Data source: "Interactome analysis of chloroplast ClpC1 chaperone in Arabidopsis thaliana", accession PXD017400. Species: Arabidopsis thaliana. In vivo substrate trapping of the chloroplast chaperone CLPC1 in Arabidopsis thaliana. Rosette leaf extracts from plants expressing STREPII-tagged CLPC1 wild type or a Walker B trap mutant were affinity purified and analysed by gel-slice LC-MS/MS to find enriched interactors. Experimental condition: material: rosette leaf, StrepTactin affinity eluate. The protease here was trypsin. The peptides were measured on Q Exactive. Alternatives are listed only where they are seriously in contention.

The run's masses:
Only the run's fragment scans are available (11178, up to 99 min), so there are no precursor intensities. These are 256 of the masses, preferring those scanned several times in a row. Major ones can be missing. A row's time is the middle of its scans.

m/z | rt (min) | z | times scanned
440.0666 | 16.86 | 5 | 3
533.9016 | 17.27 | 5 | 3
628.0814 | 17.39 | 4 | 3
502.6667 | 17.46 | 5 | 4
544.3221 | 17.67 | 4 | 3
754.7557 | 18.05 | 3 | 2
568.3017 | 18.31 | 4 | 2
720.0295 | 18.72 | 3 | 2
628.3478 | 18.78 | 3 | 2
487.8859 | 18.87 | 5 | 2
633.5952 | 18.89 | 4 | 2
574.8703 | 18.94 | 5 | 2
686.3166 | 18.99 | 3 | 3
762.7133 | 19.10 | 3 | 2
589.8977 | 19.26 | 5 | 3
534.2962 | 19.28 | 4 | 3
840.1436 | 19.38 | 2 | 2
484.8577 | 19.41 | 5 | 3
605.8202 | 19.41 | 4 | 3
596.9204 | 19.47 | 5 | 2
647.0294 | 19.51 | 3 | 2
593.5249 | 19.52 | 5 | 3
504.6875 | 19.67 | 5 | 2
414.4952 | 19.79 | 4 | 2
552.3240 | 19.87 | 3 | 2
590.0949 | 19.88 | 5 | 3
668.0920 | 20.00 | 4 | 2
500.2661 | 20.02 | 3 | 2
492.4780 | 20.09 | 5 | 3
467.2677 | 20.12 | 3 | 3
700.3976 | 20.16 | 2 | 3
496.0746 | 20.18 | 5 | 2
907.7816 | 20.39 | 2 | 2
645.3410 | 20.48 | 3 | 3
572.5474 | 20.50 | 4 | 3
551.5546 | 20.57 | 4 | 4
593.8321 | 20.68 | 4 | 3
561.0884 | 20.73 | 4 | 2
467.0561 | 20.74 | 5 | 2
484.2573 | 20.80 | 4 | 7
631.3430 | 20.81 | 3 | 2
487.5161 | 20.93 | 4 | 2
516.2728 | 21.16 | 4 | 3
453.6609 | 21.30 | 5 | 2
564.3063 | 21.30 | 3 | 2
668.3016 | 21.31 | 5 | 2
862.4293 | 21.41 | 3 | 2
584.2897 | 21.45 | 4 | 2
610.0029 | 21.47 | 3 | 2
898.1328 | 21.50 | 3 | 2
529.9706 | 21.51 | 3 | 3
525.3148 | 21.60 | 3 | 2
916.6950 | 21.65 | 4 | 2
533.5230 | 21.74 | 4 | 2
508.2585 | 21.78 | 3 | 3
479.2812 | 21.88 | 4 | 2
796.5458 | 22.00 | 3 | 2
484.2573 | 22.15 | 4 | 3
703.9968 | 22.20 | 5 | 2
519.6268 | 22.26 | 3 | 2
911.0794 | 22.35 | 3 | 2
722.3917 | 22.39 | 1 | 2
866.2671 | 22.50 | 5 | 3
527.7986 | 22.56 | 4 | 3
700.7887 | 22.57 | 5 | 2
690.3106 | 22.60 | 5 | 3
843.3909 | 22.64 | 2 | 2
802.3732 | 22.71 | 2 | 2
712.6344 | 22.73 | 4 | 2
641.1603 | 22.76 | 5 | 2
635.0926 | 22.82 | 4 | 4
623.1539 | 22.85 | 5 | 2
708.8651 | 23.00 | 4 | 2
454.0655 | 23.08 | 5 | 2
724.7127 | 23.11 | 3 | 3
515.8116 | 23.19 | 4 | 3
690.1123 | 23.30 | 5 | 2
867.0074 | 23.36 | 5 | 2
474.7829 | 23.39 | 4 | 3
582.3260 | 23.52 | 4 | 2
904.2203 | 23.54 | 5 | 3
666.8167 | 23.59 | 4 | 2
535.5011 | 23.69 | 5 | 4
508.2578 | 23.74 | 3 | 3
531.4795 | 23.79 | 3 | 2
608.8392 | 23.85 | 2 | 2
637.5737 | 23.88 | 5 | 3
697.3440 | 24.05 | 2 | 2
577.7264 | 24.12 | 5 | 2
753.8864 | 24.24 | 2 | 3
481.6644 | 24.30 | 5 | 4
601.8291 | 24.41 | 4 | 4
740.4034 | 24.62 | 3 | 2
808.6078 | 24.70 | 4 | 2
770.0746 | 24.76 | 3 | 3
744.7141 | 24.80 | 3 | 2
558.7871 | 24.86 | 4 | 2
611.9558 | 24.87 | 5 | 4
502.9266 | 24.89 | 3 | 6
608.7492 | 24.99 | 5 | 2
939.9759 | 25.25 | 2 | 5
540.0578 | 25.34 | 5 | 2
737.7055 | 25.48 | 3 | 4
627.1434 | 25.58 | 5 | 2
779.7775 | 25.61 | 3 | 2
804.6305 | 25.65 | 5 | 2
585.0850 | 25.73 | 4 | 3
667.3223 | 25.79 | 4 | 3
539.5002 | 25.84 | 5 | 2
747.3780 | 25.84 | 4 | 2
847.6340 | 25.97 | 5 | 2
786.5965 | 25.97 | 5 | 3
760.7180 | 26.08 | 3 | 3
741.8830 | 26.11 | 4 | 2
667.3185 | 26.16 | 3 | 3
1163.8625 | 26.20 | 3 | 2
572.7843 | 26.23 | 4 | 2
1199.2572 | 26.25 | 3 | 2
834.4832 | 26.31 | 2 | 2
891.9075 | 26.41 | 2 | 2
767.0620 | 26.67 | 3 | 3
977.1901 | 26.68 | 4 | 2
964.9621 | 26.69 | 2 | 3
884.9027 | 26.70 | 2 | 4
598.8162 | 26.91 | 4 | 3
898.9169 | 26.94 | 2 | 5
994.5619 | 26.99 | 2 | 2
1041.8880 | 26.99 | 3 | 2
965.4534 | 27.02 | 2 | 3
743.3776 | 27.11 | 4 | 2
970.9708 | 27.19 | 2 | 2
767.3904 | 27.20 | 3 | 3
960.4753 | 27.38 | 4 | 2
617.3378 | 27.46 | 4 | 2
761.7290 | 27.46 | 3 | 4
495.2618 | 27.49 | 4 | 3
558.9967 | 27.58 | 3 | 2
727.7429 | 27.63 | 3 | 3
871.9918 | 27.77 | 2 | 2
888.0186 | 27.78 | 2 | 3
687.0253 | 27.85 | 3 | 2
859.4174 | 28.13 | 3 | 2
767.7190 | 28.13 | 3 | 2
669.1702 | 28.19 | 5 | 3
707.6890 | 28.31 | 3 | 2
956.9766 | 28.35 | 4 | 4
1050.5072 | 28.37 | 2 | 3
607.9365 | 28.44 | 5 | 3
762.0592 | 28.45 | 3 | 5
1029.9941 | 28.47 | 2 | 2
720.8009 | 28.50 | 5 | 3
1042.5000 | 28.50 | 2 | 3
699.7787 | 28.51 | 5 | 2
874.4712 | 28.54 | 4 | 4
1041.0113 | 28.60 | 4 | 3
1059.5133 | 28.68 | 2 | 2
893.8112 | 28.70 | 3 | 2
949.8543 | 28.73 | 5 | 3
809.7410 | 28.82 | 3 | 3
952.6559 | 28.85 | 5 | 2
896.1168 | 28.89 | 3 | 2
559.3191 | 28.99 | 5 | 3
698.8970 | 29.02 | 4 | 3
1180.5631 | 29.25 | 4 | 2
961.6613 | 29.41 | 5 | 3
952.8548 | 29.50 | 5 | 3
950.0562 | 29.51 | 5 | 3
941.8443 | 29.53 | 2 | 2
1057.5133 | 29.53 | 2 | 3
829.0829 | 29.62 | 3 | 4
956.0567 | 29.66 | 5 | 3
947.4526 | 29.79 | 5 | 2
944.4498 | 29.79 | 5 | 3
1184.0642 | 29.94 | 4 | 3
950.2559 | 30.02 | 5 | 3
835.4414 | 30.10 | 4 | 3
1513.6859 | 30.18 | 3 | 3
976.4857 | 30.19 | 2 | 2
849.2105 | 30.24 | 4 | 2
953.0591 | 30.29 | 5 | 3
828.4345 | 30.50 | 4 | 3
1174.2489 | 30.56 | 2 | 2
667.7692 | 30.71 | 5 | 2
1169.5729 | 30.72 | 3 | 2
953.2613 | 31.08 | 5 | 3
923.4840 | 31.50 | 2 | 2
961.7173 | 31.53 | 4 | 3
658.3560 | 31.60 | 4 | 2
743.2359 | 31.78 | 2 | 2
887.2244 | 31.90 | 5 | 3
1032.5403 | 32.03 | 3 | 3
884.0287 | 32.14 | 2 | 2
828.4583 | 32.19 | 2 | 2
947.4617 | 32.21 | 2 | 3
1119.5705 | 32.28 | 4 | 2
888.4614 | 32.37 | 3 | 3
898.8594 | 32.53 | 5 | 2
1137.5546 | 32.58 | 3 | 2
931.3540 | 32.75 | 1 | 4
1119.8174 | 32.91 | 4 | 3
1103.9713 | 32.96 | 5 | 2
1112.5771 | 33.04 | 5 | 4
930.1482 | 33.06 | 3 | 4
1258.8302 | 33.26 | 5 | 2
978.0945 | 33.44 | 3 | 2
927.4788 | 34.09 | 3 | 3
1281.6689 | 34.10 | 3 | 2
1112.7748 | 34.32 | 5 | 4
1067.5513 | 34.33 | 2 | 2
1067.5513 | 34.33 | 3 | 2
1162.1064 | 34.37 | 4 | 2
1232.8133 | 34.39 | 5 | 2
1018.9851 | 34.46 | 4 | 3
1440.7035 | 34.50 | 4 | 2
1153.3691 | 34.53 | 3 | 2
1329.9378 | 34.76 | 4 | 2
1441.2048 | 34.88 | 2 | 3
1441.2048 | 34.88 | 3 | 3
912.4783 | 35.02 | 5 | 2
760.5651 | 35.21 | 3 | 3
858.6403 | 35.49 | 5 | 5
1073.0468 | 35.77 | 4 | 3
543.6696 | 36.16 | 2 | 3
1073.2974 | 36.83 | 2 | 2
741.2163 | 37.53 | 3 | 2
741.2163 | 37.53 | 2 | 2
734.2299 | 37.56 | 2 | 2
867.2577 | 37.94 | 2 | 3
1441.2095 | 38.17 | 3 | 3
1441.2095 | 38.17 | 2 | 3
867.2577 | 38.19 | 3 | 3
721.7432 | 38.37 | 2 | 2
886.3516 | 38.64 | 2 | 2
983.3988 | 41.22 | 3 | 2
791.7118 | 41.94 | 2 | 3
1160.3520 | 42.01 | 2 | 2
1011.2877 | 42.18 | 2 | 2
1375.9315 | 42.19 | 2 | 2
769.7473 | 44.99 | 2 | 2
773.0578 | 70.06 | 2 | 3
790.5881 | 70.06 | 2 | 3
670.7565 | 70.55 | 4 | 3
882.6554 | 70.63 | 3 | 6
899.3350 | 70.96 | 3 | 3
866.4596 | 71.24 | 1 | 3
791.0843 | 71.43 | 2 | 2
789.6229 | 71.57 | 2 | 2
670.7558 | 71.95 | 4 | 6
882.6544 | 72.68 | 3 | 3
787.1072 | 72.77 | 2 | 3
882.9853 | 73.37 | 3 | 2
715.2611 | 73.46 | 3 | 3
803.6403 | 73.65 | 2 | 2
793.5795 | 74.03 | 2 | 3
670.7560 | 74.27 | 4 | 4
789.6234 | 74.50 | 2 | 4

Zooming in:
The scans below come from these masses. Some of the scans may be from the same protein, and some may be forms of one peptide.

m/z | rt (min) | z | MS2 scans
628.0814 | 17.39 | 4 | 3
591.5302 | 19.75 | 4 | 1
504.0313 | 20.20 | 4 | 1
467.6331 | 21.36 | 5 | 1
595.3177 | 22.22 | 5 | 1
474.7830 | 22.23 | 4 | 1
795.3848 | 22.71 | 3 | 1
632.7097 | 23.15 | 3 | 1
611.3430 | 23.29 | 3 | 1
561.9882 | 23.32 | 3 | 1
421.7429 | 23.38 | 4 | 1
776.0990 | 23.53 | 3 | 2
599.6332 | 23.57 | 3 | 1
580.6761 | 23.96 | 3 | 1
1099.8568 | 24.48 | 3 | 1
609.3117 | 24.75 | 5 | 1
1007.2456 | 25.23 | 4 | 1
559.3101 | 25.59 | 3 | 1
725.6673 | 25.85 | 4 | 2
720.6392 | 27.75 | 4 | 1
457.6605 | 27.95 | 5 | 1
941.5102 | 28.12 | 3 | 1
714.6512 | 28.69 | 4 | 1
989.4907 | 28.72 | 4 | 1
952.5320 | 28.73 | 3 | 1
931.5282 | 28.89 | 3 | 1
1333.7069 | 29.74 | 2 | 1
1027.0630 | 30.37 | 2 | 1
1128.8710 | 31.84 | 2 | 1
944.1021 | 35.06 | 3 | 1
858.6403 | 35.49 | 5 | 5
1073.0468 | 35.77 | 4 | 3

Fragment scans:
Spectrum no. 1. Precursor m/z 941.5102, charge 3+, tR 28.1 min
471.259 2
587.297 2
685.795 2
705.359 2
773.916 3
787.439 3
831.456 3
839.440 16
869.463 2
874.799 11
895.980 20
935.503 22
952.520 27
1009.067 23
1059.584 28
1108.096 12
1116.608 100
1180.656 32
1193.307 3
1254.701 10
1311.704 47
Proposed peptides:
- TVDFKNTLLIMTSNVGSSVIEKGGRR	90%
From: Chaperone protein ClpC1, chloroplastic (CLPC1, Q9FI56) (or a close relative)
Fragment matches:
y15²⁺	773.916
y17²⁺	895.980
y18²⁺	952.520
y19²⁺	1009.067
y20²⁺	1059.584
y21²⁺	1116.608
y22²⁺	1180.656
y24²⁺	1311.704
y24³⁺	874.799
b6	705.359
b15²⁺	839.440
y21-NH3²⁺	1108.096
p-H2O³⁺	935.503

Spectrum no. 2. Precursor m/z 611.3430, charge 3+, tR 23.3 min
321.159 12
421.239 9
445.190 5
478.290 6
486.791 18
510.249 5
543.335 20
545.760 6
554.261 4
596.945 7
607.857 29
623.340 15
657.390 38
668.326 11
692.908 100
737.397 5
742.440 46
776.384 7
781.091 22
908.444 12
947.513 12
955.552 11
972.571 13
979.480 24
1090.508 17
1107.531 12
Proposed peptides:
- GSGFVAVEIPFTPRAKR	90%
From: Chaperone protein ClpC1, chloroplastic (CLPC1, Q9FI56) (or a close relative)
Fragment matches:
y8	972.571
y8²⁺	486.791
y9²⁺	543.335
y10²⁺	607.857
y11²⁺	657.390
y12²⁺	692.908
y13²⁺	742.440
y8-NH3	955.552

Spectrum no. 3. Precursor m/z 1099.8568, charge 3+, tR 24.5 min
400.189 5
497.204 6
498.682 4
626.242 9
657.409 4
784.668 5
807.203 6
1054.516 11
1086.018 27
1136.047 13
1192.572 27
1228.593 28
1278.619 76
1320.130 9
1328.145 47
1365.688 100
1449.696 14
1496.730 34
Proposed peptides:
- VGENNEVTANVGGGSSSNKMPTLEEYGTNLTK	90%
From: Chaperone protein ClpC1, chloroplastic (CLPC1, Q9FI56)
Fragment matches:
y9	1054.516
y12	1365.688
y13	1496.730
y21²⁺	1086.018
y23²⁺	1192.572
y25²⁺	1278.619
y26²⁺	1328.145
y28²⁺	1449.696
b5-NH3	497.204
b6-NH3	626.242

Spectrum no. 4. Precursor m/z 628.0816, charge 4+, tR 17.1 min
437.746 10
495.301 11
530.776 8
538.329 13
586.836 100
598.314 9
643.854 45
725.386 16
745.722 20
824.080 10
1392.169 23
Proposed peptides:
- FKERVVDEGYNPSYGARPLRR	60%
From: Chaperone protein ClpC1, chloroplastic (CLPC1, Q9FI56), if the peptide is right
Fragment matches:
y10²⁺	586.836
y11²⁺	643.854
y12²⁺	725.386
b7²⁺	437.746
b9²⁺	530.776

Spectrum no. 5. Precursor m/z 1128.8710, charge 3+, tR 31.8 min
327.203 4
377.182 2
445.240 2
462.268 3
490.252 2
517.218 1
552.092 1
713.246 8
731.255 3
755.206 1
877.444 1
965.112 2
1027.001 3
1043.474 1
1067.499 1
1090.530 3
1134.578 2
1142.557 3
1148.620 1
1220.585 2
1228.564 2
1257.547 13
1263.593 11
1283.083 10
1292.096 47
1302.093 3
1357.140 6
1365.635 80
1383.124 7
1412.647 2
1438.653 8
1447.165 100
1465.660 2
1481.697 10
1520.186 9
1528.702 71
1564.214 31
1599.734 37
Proposed peptides:
- ALAAYYFGSEEAMIRLDMSEFMERHTVSK picked at isotope +2	90%
From: Chaperone protein ClpC1, chloroplastic (CLPC1, Q9FI56) (or a close relative)
Fragment matches:
y9	1134.578
y10	1263.593
y12	1481.697
y22²⁺	1292.096
y23²⁺	1365.635
y24²⁺	1447.165
y25²⁺	1528.702
y26²⁺	1564.214
y27²⁺	1599.734
b4	327.203
y22-H2O²⁺	1283.083
y23-NH3²⁺	1357.140
y24-NH3²⁺	1438.653
y25-NH3²⁺	1520.186

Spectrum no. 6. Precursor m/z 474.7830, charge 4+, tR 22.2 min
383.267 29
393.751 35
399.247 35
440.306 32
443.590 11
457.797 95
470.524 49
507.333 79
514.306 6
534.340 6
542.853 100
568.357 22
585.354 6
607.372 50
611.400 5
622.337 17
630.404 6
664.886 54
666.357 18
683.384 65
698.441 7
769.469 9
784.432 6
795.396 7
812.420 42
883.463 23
Proposed peptides:
- RIIGQDEAVKAISRAIR	90%
From: Chaperone protein ClpC1, chloroplastic (CLPC1, Q9FI56)
Fragment matches:
y7²⁺	393.751
y8²⁺	457.797
y9²⁺	507.333
y10²⁺	542.853
y11²⁺	607.372
y12²⁺	664.886
y12³⁺	443.590
b5	568.357
b6	683.384
b7	812.420
b8	883.463
y7-NH3	769.469
y10-NH3²⁺	534.340
b6-NH3	666.357
b7-NH3	795.396
a7	784.432
p-NH3⁴⁺	470.524

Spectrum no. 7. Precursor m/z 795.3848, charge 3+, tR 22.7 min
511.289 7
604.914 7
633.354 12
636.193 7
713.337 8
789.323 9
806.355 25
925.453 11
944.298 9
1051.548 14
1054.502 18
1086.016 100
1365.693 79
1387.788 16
Compared with scan 3, the neutral mass is about 913.42 Da lighter. Shared peaks include that scan's y9, y12 and y21²⁺.
Proposed peptides:
- NVGGGSSSNKMPTLEEYGTNLTK	60%
From: Chaperone protein ClpC1, chloroplastic (CLPC1, Q9FI56), if the peptide is right
Fragment matches:
y6	633.354
y8	925.453
y9	1054.502
y12	1365.693
y21²⁺	1086.016

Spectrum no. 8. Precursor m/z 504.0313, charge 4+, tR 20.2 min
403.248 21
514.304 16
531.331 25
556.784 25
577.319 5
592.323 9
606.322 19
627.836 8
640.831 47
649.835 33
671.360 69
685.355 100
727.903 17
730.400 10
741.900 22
Proposed peptides:
- DREIELRAEVSAIQAKGK	90%
From: Chaperone protein ClpC1, chloroplastic (CLPC1, Q9FI56)
Fragment matches:
y5	531.331
b9²⁺	556.784
b10²⁺	606.322
b11²⁺	649.835
b12²⁺	685.355
b13²⁺	741.900
y5-NH3	514.304
b11-H2O²⁺	640.831

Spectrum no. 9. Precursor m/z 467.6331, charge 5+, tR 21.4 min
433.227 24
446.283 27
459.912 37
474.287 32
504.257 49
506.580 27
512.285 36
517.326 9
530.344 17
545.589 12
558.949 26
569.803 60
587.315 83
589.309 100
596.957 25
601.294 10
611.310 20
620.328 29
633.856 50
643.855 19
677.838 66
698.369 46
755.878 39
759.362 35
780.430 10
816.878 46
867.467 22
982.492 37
Proposed peptides:
- RIGFDLDYDEKDSSYNRIK	99%
From: Chaperone protein ClpC1, chloroplastic (CLPC1, Q9FI56)
Fragment matches:
y4	530.344
y6	780.430
y7	867.467
y8	982.492
y10²⁺	620.328
y11²⁺	677.838
y12²⁺	759.362
y12³⁺	506.580
y13²⁺	816.878
b4	474.287
b5	589.309
y10-H2O²⁺	611.310

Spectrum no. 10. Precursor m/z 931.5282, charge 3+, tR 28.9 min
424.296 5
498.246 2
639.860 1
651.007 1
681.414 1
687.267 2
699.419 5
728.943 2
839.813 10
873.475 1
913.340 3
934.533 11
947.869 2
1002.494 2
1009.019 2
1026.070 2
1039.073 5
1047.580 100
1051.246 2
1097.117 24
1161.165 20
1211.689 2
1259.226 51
Proposed peptides:
- FQPVKVPEPTVDETIQILKGLRER	60%
From: Chaperone protein ClpC1, chloroplastic (CLPC1, Q9FI56), if the peptide is right
Fragment matches:
y16²⁺	934.533
y18²⁺	1047.580
y19²⁺	1097.117
y20²⁺	1161.165
y22²⁺	1259.226
y22³⁺	839.813
b6	699.419
y18-NH3²⁺	1039.073
b6-H2O	681.414
int. PVKV	424.296

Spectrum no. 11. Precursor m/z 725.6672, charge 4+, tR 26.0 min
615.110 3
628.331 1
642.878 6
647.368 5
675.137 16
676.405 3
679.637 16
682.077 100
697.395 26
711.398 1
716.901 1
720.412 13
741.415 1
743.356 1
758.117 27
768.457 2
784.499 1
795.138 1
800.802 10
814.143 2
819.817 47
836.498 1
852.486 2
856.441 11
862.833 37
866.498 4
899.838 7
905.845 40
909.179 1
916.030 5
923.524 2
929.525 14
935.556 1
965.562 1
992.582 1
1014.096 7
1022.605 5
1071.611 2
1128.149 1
Proposed peptides:
- LAEEGKLDPVVGRQPQIERVVQILGR	90%
From: Chaperone protein ClpC1, chloroplastic (CLPC1, Q9FI56)
Fragment matches:
y7	784.499
y13²⁺	768.457
y18²⁺	1022.605
y18³⁺	682.077
y19³⁺	720.412
y20³⁺	758.117
y21³⁺	800.802
y22³⁺	819.817
y23³⁺	862.833
y24³⁺	905.845
y24⁴⁺	679.637
y25³⁺	929.525
y25⁴⁺	697.395
b6	628.331
b7	741.415
b8	856.441
b23³⁺	852.486
b25³⁺	909.179
y15-NH3²⁺	866.498
y16-NH3²⁺	916.030
y17-NH3²⁺	965.562
y18-NH3²⁺	1014.096
y19-NH3²⁺	1071.611
y20-NH3²⁺	1128.149

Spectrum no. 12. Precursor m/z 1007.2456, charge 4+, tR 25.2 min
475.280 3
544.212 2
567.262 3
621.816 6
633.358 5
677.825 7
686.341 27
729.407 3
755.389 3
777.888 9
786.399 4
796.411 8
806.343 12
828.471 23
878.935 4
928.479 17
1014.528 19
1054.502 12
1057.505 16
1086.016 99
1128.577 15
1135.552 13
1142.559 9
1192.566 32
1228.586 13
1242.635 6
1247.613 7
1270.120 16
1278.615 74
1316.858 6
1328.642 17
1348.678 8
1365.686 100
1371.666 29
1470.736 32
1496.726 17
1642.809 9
Relative to scan 3, the neutral mass is about 728.40 Da heavier. Shared peaks include that scan's y9, y12, y13, y21²⁺, y23²⁺ and y25²⁺.
Proposed peptides:
- TQVIRMVGENNEVTANVGGGSSSNKMPTLEEYGTNLTK	90%
From: Chaperone protein ClpC1, chloroplastic (CLPC1, Q9FI56)
Fragment matches:
y4	475.280
y6	633.358
y7	796.411
y9	1054.502
y12	1365.686
y13	1496.726
y21²⁺	1086.016
y22²⁺	1135.552
y23²⁺	1192.566
y25²⁺	1278.615
b6	729.407
b7	828.471
b9	1014.528
b10	1128.577
b11	1242.635
b11²⁺	621.816
b12	1371.666
b12²⁺	686.341
b13	1470.736
b14²⁺	786.399
b15	1642.809
b16²⁺	878.935
b17²⁺	928.479
b21²⁺	1057.505
y12-NH3	1348.678
y25-NH3²⁺	1270.120
b12-NH3²⁺	677.825
b14-NH3²⁺	777.888

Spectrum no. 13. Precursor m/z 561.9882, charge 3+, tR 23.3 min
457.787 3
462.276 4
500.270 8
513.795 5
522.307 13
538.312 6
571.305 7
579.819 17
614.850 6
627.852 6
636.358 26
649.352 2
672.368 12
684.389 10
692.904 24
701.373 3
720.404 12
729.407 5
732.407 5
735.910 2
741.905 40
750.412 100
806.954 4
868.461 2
Proposed peptides:
- AIDLIDEAGSRVRLR	99%
From: Chaperone protein ClpC1, chloroplastic (CLPC1, Q9FI56) (or a close relative)
Fragment matches:
y8²⁺	457.787
y9²⁺	522.307
y10²⁺	579.819
y11²⁺	636.358
y12²⁺	692.904
y13²⁺	750.412
y14²⁺	806.954
y14³⁺	538.312
b11²⁺	571.305
y9-NH3²⁺	513.795
y11-NH3²⁺	627.852
y12-NH3²⁺	684.389
y13-NH3²⁺	741.905

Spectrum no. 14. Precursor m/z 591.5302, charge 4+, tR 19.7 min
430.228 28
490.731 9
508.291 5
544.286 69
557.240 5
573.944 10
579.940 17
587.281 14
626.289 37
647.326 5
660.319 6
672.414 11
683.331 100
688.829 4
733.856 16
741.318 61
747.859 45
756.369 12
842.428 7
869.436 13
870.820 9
Proposed peptides:
- GGRRIGFDLDYDEKDSSYNR	90%
From: Chaperone protein ClpC1, chloroplastic (CLPC1, Q9FI56)
Fragment matches:
y5	626.289
y6	741.318
y9²⁺	557.240
b8²⁺	430.228
b10²⁺	544.286
b12²⁺	683.331
b13²⁺	747.859
b15³⁺	579.940
y8-H2O²⁺	490.731
b8-NH3	842.428
p-NH3⁴⁺	587.281

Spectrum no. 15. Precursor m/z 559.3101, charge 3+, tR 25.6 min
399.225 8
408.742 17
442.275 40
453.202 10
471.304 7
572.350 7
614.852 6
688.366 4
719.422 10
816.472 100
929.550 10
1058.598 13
Relative to scan 2, this peptide measures about 156.10 Da lighter. Moved by the same mass, divided by the ion's charge: that scan's y8 to 816.472 (y7 here), y8²⁺ to 408.742 (y7²⁺ here), y12²⁺ to 614.852 (y11²⁺ here).
Proposed peptides:
- GSGFVAVEIPFTPRAK	90%
From: Chaperone protein ClpC1, chloroplastic (CLPC1, Q9FI56) (or a close relative)
Fragment matches:
y4	471.304
y5	572.350
y6	719.422
y7	816.472
y7²⁺	408.742
y8	929.550
y9	1058.598
y11²⁺	614.852
int. VAVE	399.225

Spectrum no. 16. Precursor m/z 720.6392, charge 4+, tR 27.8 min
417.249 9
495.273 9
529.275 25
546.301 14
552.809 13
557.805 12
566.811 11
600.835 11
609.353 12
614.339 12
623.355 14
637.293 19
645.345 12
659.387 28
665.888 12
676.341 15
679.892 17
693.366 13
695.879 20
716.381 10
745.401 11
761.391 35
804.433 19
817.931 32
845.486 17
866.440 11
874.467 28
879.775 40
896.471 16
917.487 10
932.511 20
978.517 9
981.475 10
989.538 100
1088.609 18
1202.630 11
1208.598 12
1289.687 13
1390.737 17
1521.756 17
Proposed peptides:
- GRTVDFKNTLLIMTSNVGSSVIEKGGR	99%
From: Chaperone protein ClpC1, chloroplastic (CLPC1, Q9FI56) (or a close relative)
Fragment matches:
y4	417.249
y5	546.301
y6	659.387
y8	845.486
y9	932.511
y10	989.538
y10²⁺	495.273
y11	1088.609
y12	1202.630
y13	1289.687
y13²⁺	645.345
y14	1390.737
y14²⁺	695.879
y15	1521.756
y15²⁺	761.391
y16²⁺	817.931
y17²⁺	874.467
b5	529.275
b6	676.341
b7	804.433
b10²⁺	566.811
b11²⁺	623.355
b12²⁺	679.892
b13²⁺	745.401
b16²⁺	896.471
b10-H2O²⁺	557.805
b11-H2O²⁺	614.339
p-NH3⁴⁺	716.381

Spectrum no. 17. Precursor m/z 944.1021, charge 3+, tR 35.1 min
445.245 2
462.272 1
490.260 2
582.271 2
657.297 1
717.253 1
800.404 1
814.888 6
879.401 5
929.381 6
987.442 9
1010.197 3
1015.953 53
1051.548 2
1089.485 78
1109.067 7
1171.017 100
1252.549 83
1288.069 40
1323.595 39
Proposed peptides:
- ALAAYYFGSEEAMIRLDMSEFMER	99%
From: Chaperone protein ClpC1, chloroplastic (CLPC1, Q9FI56) (or a close relative)
Fragment matches:
y4	582.271
y7	929.381
y10²⁺	657.297
y13²⁺	814.888
y14²⁺	879.401
y16²⁺	987.442
y17²⁺	1015.953
y18²⁺	1089.485
y19²⁺	1171.017
y20²⁺	1252.549
y21²⁺	1288.069
y22²⁺	1323.595
b5	490.260
b7	800.404
a5	462.272

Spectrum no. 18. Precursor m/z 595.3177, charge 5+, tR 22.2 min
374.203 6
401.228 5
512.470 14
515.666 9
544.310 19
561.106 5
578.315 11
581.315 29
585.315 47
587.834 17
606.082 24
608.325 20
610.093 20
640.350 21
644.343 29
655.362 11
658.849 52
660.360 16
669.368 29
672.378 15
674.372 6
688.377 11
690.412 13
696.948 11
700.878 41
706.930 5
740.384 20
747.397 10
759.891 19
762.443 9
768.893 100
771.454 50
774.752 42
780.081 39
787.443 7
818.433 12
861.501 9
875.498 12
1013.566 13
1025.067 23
Proposed peptides:
- HTVSKLIGSPPGYVGYTEGGQLTEAVRR	60%
From: Chaperone protein ClpC1, chloroplastic (CLPC1, Q9FI56) (or a close relative), if the peptide is right
Fragment matches:
y11²⁺	608.325
y12²⁺	658.849
y13²⁺	740.384
y14²⁺	768.893
y15²⁺	818.433
b12²⁺	587.834
b13²⁺	669.368
b15²⁺	747.397
y14-H2O²⁺	759.891
b7-NH3	762.443
b13-H2O²⁺	660.360

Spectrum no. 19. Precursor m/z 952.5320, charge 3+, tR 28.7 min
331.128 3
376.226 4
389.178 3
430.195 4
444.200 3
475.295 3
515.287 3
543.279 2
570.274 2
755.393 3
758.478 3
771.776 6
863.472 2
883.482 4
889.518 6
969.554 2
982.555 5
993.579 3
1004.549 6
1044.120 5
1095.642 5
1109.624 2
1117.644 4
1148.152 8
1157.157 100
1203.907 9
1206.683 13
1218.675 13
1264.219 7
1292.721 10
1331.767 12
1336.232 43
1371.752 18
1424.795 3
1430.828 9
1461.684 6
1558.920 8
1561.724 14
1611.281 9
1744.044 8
Proposed peptides:
- IASGDVPETIEGKKVITLDMGLLVAGTK	99%
From: Chaperone protein ClpC1, chloroplastic (CLPC1, Q9FI56)
Fragment matches:
y4	376.226
y5	475.295
y8	758.478
y9	889.518
y10	1004.549
y11	1117.644
y12	1218.675
y13	1331.767
y14	1430.828
y15	1558.920
y17	1744.044
y19²⁺	993.579
y20²⁺	1044.120
y22²⁺	1157.157
y23²⁺	1206.683
y24²⁺	1264.219
y25²⁺	1292.721
y26²⁺	1336.232
y27²⁺	1371.752
b6	543.279
y22-H2O²⁺	1148.152
a6	515.287
int. ASGD	331.128
int. PETIE	570.274

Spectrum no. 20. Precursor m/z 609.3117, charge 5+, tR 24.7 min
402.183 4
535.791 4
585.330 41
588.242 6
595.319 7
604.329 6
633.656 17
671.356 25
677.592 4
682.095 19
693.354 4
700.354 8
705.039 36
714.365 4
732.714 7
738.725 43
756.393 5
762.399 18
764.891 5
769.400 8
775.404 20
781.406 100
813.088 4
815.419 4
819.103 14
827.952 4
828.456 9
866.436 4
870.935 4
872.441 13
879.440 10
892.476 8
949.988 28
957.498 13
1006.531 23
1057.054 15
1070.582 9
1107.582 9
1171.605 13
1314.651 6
Proposed peptides:
- GELQC(cam)IGATTLDEYRKHIEKDPALER	50%
- GELQC(cam)IGATTIDEYRKHIEKDPALER	50%
The I/L forms fit the peaks equally well.
From: Chaperone protein ClpC1, chloroplastic (CLPC1, Q9FI56) (or a close relative)
Fragment matches for the leading candidate:
y5	585.330
y6	700.354
y7	828.456
y8	957.498
y9	1070.582
y9²⁺	535.791
y10²⁺	604.329
y13²⁺	827.952
y14²⁺	892.476
y14³⁺	595.319
y15²⁺	949.988
y15³⁺	633.656
y16²⁺	1006.531
y16³⁺	671.356
y17²⁺	1057.054
y17³⁺	705.039
y18²⁺	1107.582
y18³⁺	738.725
y19³⁺	762.399
y20²⁺	1171.605
y20³⁺	781.406
y21³⁺	819.103
y22³⁺	872.441
b5	588.242

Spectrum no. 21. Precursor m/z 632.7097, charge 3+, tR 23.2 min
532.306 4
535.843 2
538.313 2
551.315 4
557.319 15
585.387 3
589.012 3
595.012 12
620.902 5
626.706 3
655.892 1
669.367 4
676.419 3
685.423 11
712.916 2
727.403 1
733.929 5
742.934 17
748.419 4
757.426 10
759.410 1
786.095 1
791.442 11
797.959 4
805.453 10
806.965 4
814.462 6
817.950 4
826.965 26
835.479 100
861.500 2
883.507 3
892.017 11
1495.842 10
Proposed peptides:
- IIGQDEAVKAISRAIRR	99%
From: Chaperone protein ClpC1, chloroplastic (CLPC1, Q9FI56)
Fragment matches:
y9²⁺	535.843
y10²⁺	585.387
y11²⁺	620.902
y12²⁺	685.423
y13²⁺	742.934
y14²⁺	806.965
y14³⁺	538.313
y15²⁺	835.479
y15³⁺	557.319
y16²⁺	892.017
y16³⁺	595.012
b16²⁺	861.500
y12-H2O²⁺	676.419
y13-H2O²⁺	733.929
y14-H2O²⁺	797.959
y15-NH3²⁺	826.965
y16-NH3²⁺	883.507
p-H2O³⁺	626.706

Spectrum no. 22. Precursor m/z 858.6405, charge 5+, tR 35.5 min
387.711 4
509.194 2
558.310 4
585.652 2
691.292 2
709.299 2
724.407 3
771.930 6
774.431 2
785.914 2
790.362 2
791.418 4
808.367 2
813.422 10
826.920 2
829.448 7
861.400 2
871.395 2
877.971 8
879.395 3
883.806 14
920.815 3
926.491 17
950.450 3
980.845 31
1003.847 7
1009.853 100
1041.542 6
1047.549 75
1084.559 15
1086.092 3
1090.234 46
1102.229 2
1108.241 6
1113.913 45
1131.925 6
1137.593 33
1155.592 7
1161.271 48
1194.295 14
Proposed peptides:
- YTDESLVAAAQLSYQYISDRFLPDKAIDLIDEAGSRVR	90%
From: Chaperone protein ClpC1, chloroplastic (CLPC1, Q9FI56)
Fragment matches:
y7	774.431
y7²⁺	387.711
y10²⁺	558.310
y14²⁺	771.930
y15²⁺	829.448
y16²⁺	877.971
y16³⁺	585.652
y19²⁺	1086.092
y19³⁺	724.407
y23³⁺	883.806
y24³⁺	926.491
y25³⁺	980.845
y26³⁺	1009.853
y27³⁺	1047.549
y28³⁺	1090.234
y29³⁺	1113.913
y30³⁺	1137.593
y31³⁺	1161.271
y32³⁺	1194.295
b4	509.194
b6	709.299
b7	808.367
b8	879.395
b9	950.450
b6-H2O	691.292
b7-H2O	790.362
b8-H2O	861.400

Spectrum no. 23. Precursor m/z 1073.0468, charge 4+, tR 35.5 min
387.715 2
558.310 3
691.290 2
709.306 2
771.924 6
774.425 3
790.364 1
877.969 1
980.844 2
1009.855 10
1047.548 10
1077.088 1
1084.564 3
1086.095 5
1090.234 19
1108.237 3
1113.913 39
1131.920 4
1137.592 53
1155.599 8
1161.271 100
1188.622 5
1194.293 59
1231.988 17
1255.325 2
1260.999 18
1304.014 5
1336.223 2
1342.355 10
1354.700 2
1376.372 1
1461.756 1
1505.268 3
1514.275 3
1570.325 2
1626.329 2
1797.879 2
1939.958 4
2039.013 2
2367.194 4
The same neutral mass as scan 22, at another charge and at about the same time. Recurring here: scan 22's y25³⁺, y26³⁺, y27³⁺, y28³⁺, y29³⁺, y30³⁺, y31³⁺ and y32³⁺.
Proposed peptides:
- YTDESLVAAAQLSYQYISDRFLPDKAIDLIDEAGSRVR	90%
From: Chaperone protein ClpC1, chloroplastic (CLPC1, Q9FI56)
Fragment matches:
y7	774.425
y7²⁺	387.715
y10²⁺	558.310
y14²⁺	771.924
y16²⁺	877.969
y19²⁺	1086.095
y25³⁺	980.844
y26²⁺	1514.275
y26³⁺	1009.855
y27³⁺	1047.548
y28³⁺	1090.234
y29³⁺	1113.913
y30³⁺	1137.592
y31³⁺	1161.271
y32³⁺	1194.293
y33³⁺	1231.988
y34³⁺	1260.999
y35³⁺	1304.014
y36³⁺	1342.355
b6	709.306
y19-H2O²⁺	1077.088
y25-H2O²⁺	1461.756
y26-H2O²⁺	1505.268
y28-NH3²⁺	1626.329
b6-H2O	691.290
b7-H2O	790.364

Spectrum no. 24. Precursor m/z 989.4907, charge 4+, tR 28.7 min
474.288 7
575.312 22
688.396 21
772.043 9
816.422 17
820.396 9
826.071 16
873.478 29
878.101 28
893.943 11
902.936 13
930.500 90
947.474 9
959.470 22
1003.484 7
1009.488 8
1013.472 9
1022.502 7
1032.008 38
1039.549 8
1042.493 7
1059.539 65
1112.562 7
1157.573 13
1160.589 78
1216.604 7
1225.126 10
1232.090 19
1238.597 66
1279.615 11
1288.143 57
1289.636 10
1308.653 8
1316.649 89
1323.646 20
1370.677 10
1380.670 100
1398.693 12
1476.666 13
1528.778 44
Proposed peptides:
- LDMSEFMERHTVSKLIGSPPGYVGYTEGGQLTEAVR	90%
From: Chaperone protein ClpC1, chloroplastic (CLPC1, Q9FI56) (or a close relative)
Fragment matches:
y5	575.312
y6	688.396
y8	873.478
y9	930.500
y10	1059.539
y11	1160.589
y12	1323.646
y13	1380.670
y18²⁺	947.474
b12	1476.666
b15²⁺	902.936
b16²⁺	959.470
b22²⁺	1238.597
b22³⁺	826.071
b23²⁺	1288.143
b24²⁺	1316.649
b24³⁺	878.101
b15-H2O²⁺	893.943
b18-H2O²⁺	1022.502
b23-NH3²⁺	1279.615

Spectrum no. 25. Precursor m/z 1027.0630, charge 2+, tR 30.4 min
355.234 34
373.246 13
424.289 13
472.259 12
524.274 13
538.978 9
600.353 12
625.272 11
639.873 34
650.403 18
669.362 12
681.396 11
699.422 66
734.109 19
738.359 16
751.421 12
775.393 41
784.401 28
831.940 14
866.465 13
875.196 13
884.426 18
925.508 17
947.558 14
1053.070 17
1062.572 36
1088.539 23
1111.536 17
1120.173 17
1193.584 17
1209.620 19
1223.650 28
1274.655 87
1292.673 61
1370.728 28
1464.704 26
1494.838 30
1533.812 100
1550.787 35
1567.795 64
Proposed peptides:
- FQPVKVPEPTVDETIQIL	85%
From: Chaperone protein ClpC1, chloroplastic (CLPC1, Q9FI56)
Fragment matches:
y3	373.246
b4	472.259
b5	600.353
b6	699.422
b8	925.508
b12²⁺	669.362
b14	1567.795
b14²⁺	784.401
y3-H2O	355.234
b14-NH3	1550.787
b14-H2O²⁺	775.393
b15-H2O²⁺	831.940
int. PEPTV	524.274

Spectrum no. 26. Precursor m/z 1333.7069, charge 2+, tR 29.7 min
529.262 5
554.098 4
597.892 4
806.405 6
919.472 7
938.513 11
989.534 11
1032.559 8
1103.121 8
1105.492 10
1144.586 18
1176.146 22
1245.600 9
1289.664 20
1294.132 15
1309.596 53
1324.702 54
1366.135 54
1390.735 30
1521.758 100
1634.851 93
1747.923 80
Compared with scan 16, the neutral mass is about 213.13 Da lighter. The peaks in common include scan 16's y10, y13, y14 and y15.
Proposed peptides:
- TVDFKNTLLIMTSNVGSSVIEKGGR	90%
From: Chaperone protein ClpC1, chloroplastic (CLPC1, Q9FI56) (or a close relative)
Fragment matches:
y10	989.534
y13	1289.664
y14	1390.735
y15	1521.758
y16	1634.851
y17	1747.923
y22²⁺	1176.146
b7	806.405
b8	919.472
b9	1032.559
y5-NH3	529.262
p-H2O²⁺	1324.702

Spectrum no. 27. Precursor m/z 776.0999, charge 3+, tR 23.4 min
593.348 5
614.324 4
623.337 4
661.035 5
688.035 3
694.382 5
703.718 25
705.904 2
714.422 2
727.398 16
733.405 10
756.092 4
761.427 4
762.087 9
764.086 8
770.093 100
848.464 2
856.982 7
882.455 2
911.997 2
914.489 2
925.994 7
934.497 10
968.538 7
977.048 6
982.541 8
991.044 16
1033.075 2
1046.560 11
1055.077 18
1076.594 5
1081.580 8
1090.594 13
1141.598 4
Proposed peptides:
- AGTLRDREIELRAEVSAIQAK	90%
From: Chaperone protein ClpC1, chloroplastic (CLPC1, Q9FI56)
Fragment matches:
y11²⁺	593.348
y13²⁺	714.422
y15²⁺	856.982
y16²⁺	914.489
b6	614.324
b10	1141.598
b12²⁺	705.904
b17²⁺	934.497
b18²⁺	991.044
b19²⁺	1055.077
b20²⁺	1090.594
y15-NH3²⁺	848.464
b8-NH3	882.455
b17-NH3²⁺	925.994
b18-NH3²⁺	982.541
b19-NH3²⁺	1046.560
b20-H2O²⁺	1081.580
p-H2O³⁺	770.093

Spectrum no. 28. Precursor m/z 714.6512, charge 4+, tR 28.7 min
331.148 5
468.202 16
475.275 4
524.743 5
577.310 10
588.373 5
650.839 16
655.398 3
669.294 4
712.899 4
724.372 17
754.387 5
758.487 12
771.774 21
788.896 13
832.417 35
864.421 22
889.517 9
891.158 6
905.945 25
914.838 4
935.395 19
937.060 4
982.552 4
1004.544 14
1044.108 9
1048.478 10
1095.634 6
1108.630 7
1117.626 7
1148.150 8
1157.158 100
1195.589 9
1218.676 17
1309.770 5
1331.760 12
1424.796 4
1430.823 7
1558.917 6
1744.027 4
Same neutral mass as scan 19, in a different charge state and at about the same time. Shared peaks include scan 19's y11, y12, y13, y14, y15, y17, y20²⁺ and y22²⁺.
Proposed peptides:
- IASGDVPETIEGKKVITLDMGLLVAGTK	99%
From: Chaperone protein ClpC1, chloroplastic (CLPC1, Q9FI56)
Fragment matches:
y6	588.373
y9	889.517
y10	1004.544
y11	1117.626
y12	1218.676
y13	1331.760
y14	1430.823
y15	1558.917
y17	1744.027
y20²⁺	1044.108
y21²⁺	1108.630
y22²⁺	1157.158
y22³⁺	771.774
y26³⁺	891.158
y27³⁺	914.838
y22-H2O²⁺	1148.150

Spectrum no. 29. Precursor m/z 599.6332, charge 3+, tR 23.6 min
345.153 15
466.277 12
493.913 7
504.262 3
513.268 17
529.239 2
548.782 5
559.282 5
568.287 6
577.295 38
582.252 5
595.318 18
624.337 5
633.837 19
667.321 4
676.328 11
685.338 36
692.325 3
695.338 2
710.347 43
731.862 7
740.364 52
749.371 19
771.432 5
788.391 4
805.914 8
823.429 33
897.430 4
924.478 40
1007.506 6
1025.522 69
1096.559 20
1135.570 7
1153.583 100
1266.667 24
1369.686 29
Proposed peptides:
- GELQCIGATTLDEYRK	50%
- GELQCIGATTIDEYRK	50%
The I/L forms fit the peaks equally well.
From: Chaperone protein ClpC1, chloroplastic (CLPC1, Q9FI56) (or a close relative)
Fragment matches for the leading candidate:
y3	466.277
y4	595.318
y5	710.347
y6	823.429
y7	924.478
y8	1025.522
y8²⁺	513.268
y9	1096.559
y9²⁺	548.782
y10	1153.583
y10²⁺	577.295
y11	1266.667
y11²⁺	633.837
y12	1369.686
y12²⁺	685.338
y13²⁺	749.371
y14²⁺	805.914
y8-H2O	1007.506
y8-H2O²⁺	504.262
y10-H2O	1135.570
y10-H2O²⁺	568.287
y13-H2O²⁺	740.364

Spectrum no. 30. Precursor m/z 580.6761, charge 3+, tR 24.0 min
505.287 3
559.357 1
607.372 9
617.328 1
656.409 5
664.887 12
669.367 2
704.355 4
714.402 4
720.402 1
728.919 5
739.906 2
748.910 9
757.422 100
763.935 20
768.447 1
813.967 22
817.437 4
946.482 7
Relative to scan 21, this peptide measures about 156.10 Da lighter. Moved by the same mass, divided by the ion's charge: scan 21's y12²⁺ to 607.372 (y11²⁺ here), y13²⁺ to 664.887 (y12²⁺ here), y14²⁺ to 728.919 (y13²⁺ here), y15²⁺ to 757.422 (y14²⁺ here), y15³⁺ to 505.287 (y14³⁺ here).
Proposed peptides:
- IIGQDEAVKAISRAIR	90%
From: Chaperone protein ClpC1, chloroplastic (CLPC1, Q9FI56)
Fragment matches:
y11²⁺	607.372
y12²⁺	664.887
y13²⁺	728.919
y14²⁺	757.422
y14³⁺	505.287
y15²⁺	813.967
y13-NH3²⁺	720.402
y14-NH3²⁺	748.910

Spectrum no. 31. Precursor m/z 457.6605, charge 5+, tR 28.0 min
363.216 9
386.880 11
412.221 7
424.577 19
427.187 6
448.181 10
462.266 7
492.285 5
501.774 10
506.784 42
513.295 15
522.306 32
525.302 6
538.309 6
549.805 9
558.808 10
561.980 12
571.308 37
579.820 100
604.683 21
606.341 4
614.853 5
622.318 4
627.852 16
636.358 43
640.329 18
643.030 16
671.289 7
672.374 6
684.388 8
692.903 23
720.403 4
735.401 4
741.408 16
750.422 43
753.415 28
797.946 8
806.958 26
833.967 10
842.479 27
Relative to scan 13, the neutral mass is about 600.32 Da heavier. Recurring here: scan 13's y9²⁺, y10²⁺, y11²⁺, y12²⁺, y13²⁺, y14²⁺ and y14³⁺.
Proposed peptides:
- FLPDKAIDLIDEAGSRVRLR	90%
From: Chaperone protein ClpC1, chloroplastic (CLPC1, Q9FI56) (or a close relative)
Fragment matches:
y9²⁺	522.306
y10²⁺	579.820
y10³⁺	386.880
y11²⁺	636.358
y11³⁺	424.577
y12²⁺	692.903
y12³⁺	462.266
y13²⁺	750.422
y14²⁺	806.958
y14³⁺	538.309
y15²⁺	842.479
y15³⁺	561.980
y16³⁺	604.683
y17³⁺	643.030
b6	672.374
y9-H2O²⁺	513.295
y10-NH3²⁺	571.308
y11-NH3²⁺	627.852
y12-NH3²⁺	684.388
y13-H2O²⁺	741.408
y14-H2O²⁺	797.946
y15-NH3²⁺	833.967
int. PDKA	412.221
int. PDKAI	525.302
int. PDKAID	640.329

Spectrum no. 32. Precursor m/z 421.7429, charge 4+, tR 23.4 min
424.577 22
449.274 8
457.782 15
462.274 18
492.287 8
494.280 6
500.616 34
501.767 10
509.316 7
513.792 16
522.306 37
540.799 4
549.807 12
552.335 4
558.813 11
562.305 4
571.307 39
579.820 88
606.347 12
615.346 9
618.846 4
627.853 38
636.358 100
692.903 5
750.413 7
The same neutral mass as scan 13, at another charge and at about the same time. Recurring here: scan 13's b11²⁺, y8²⁺, y9²⁺, y10²⁺, y11²⁺, y12²⁺ and y13²⁺.
Proposed peptides:
- AIDLIDEAGSRVRLR	99%
From: Chaperone protein ClpC1, chloroplastic (CLPC1, Q9FI56) (or a close relative)
Fragment matches:
y8²⁺	457.782
y9²⁺	522.306
y10²⁺	579.820
y11²⁺	636.358
y11³⁺	424.577
y12²⁺	692.903
y12³⁺	462.274
y13²⁺	750.413
y13³⁺	500.616
b11²⁺	571.307
y8-NH3²⁺	449.274
y9-NH3²⁺	513.792
y11-NH3²⁺	627.853

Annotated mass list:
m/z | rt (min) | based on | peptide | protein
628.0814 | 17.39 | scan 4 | FKERVVDEGYNPSYGARPLRR (uncertain) | CLPC1, if the peptide is right
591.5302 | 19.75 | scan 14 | GGRRIGFDLDYDEKDSSYNR | CLPC1
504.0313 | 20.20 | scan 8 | DREIELRAEVSAIQAKGK | CLPC1
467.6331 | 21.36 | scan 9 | RIGFDLDYDEKDSSYNRIK | CLPC1
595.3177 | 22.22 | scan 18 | HTVSKLIGSPPGYVGYTEGGQLTEAVRR (uncertain) | CLPC1 (or a close relative), if the peptide is right
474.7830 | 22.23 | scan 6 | RIIGQDEAVKAISRAIR | CLPC1
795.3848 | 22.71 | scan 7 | NVGGGSSSNKMPTLEEYGTNLTK (uncertain) | CLPC1, if the peptide is right
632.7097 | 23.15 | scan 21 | IIGQDEAVKAISRAIRR | CLPC1
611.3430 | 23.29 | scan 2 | GSGFVAVEIPFTPRAKR | CLPC1 (or a close relative)
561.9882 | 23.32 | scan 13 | AIDLIDEAGSRVRLR | CLPC1 (or a close relative)
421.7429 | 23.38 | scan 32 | AIDLIDEAGSRVRLR | CLPC1 (or a close relative)
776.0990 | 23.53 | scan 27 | AGTLRDREIELRAEVSAIQAK | CLPC1
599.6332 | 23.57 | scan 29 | GELQCIGATTLDEYRK (I or L uncertain) | CLPC1 (or a close relative)
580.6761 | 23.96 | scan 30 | IIGQDEAVKAISRAIR | CLPC1
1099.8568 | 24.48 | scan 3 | VGENNEVTANVGGGSSSNKMPTLEEYGTNLTK | CLPC1
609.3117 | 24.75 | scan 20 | GELQC(cam)IGATTLDEYRKHIEKDPALER (I or L uncertain) | CLPC1 (or a close relative)
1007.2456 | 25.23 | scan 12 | TQVIRMVGENNEVTANVGGGSSSNKMPTLEEYGTNLTK | CLPC1
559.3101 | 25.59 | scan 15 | GSGFVAVEIPFTPRAK | CLPC1 (or a close relative)
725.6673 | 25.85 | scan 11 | LAEEGKLDPVVGRQPQIERVVQILGR | CLPC1
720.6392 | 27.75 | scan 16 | GRTVDFKNTLLIMTSNVGSSVIEKGGR | CLPC1 (or a close relative)
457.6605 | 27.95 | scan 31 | FLPDKAIDLIDEAGSRVRLR | CLPC1 (or a close relative)
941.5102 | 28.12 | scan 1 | TVDFKNTLLIMTSNVGSSVIEKGGRR | CLPC1 (or a close relative)
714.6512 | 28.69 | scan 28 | IASGDVPETIEGKKVITLDMGLLVAGTK | CLPC1
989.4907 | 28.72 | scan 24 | LDMSEFMERHTVSKLIGSPPGYVGYTEGGQLTEAVR | CLPC1 (or a close relative)
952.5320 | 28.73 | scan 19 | IASGDVPETIEGKKVITLDMGLLVAGTK | CLPC1
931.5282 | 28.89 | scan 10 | FQPVKVPEPTVDETIQILKGLRER (uncertain) | CLPC1, if the peptide is right
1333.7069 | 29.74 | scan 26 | TVDFKNTLLIMTSNVGSSVIEKGGR | CLPC1 (or a close relative)
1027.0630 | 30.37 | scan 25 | FQPVKVPEPTVDETIQIL | CLPC1
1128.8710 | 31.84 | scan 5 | ALAAYYFGSEEAMIRLDMSEFMERHTVSK picked at isotope +2 | CLPC1 (or a close relative)
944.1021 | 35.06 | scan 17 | ALAAYYFGSEEAMIRLDMSEFMER | CLPC1 (or a close relative)
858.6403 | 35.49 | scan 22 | YTDESLVAAAQLSYQYISDRFLPDKAIDLIDEAGSRVR | CLPC1
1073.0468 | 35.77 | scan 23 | YTDESLVAAAQLSYQYISDRFLPDKAIDLIDEAGSRVR | CLPC1

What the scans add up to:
- Scans 1, 2, 3, 5, 6, 8, 9, 11, 12, 13, 14, 15, 16, 17, 19, 20, 21, 22, 23, 24, 25, 26, 27, 28, 29, 30, 31 and 32: 25 peptides of Chaperone protein ClpC1, chloroplastic (CLPC1, Q9FI56). These scans cover residues 163-179, 229-292, 319-346, 401-426, 428-445, 460-499, 533-555, 609-626, 657-707 and 744-789 of its 929 residues. 12 of the peptides could also come from a close relative. Scans 4, 7, 10 and 18 may belong here too.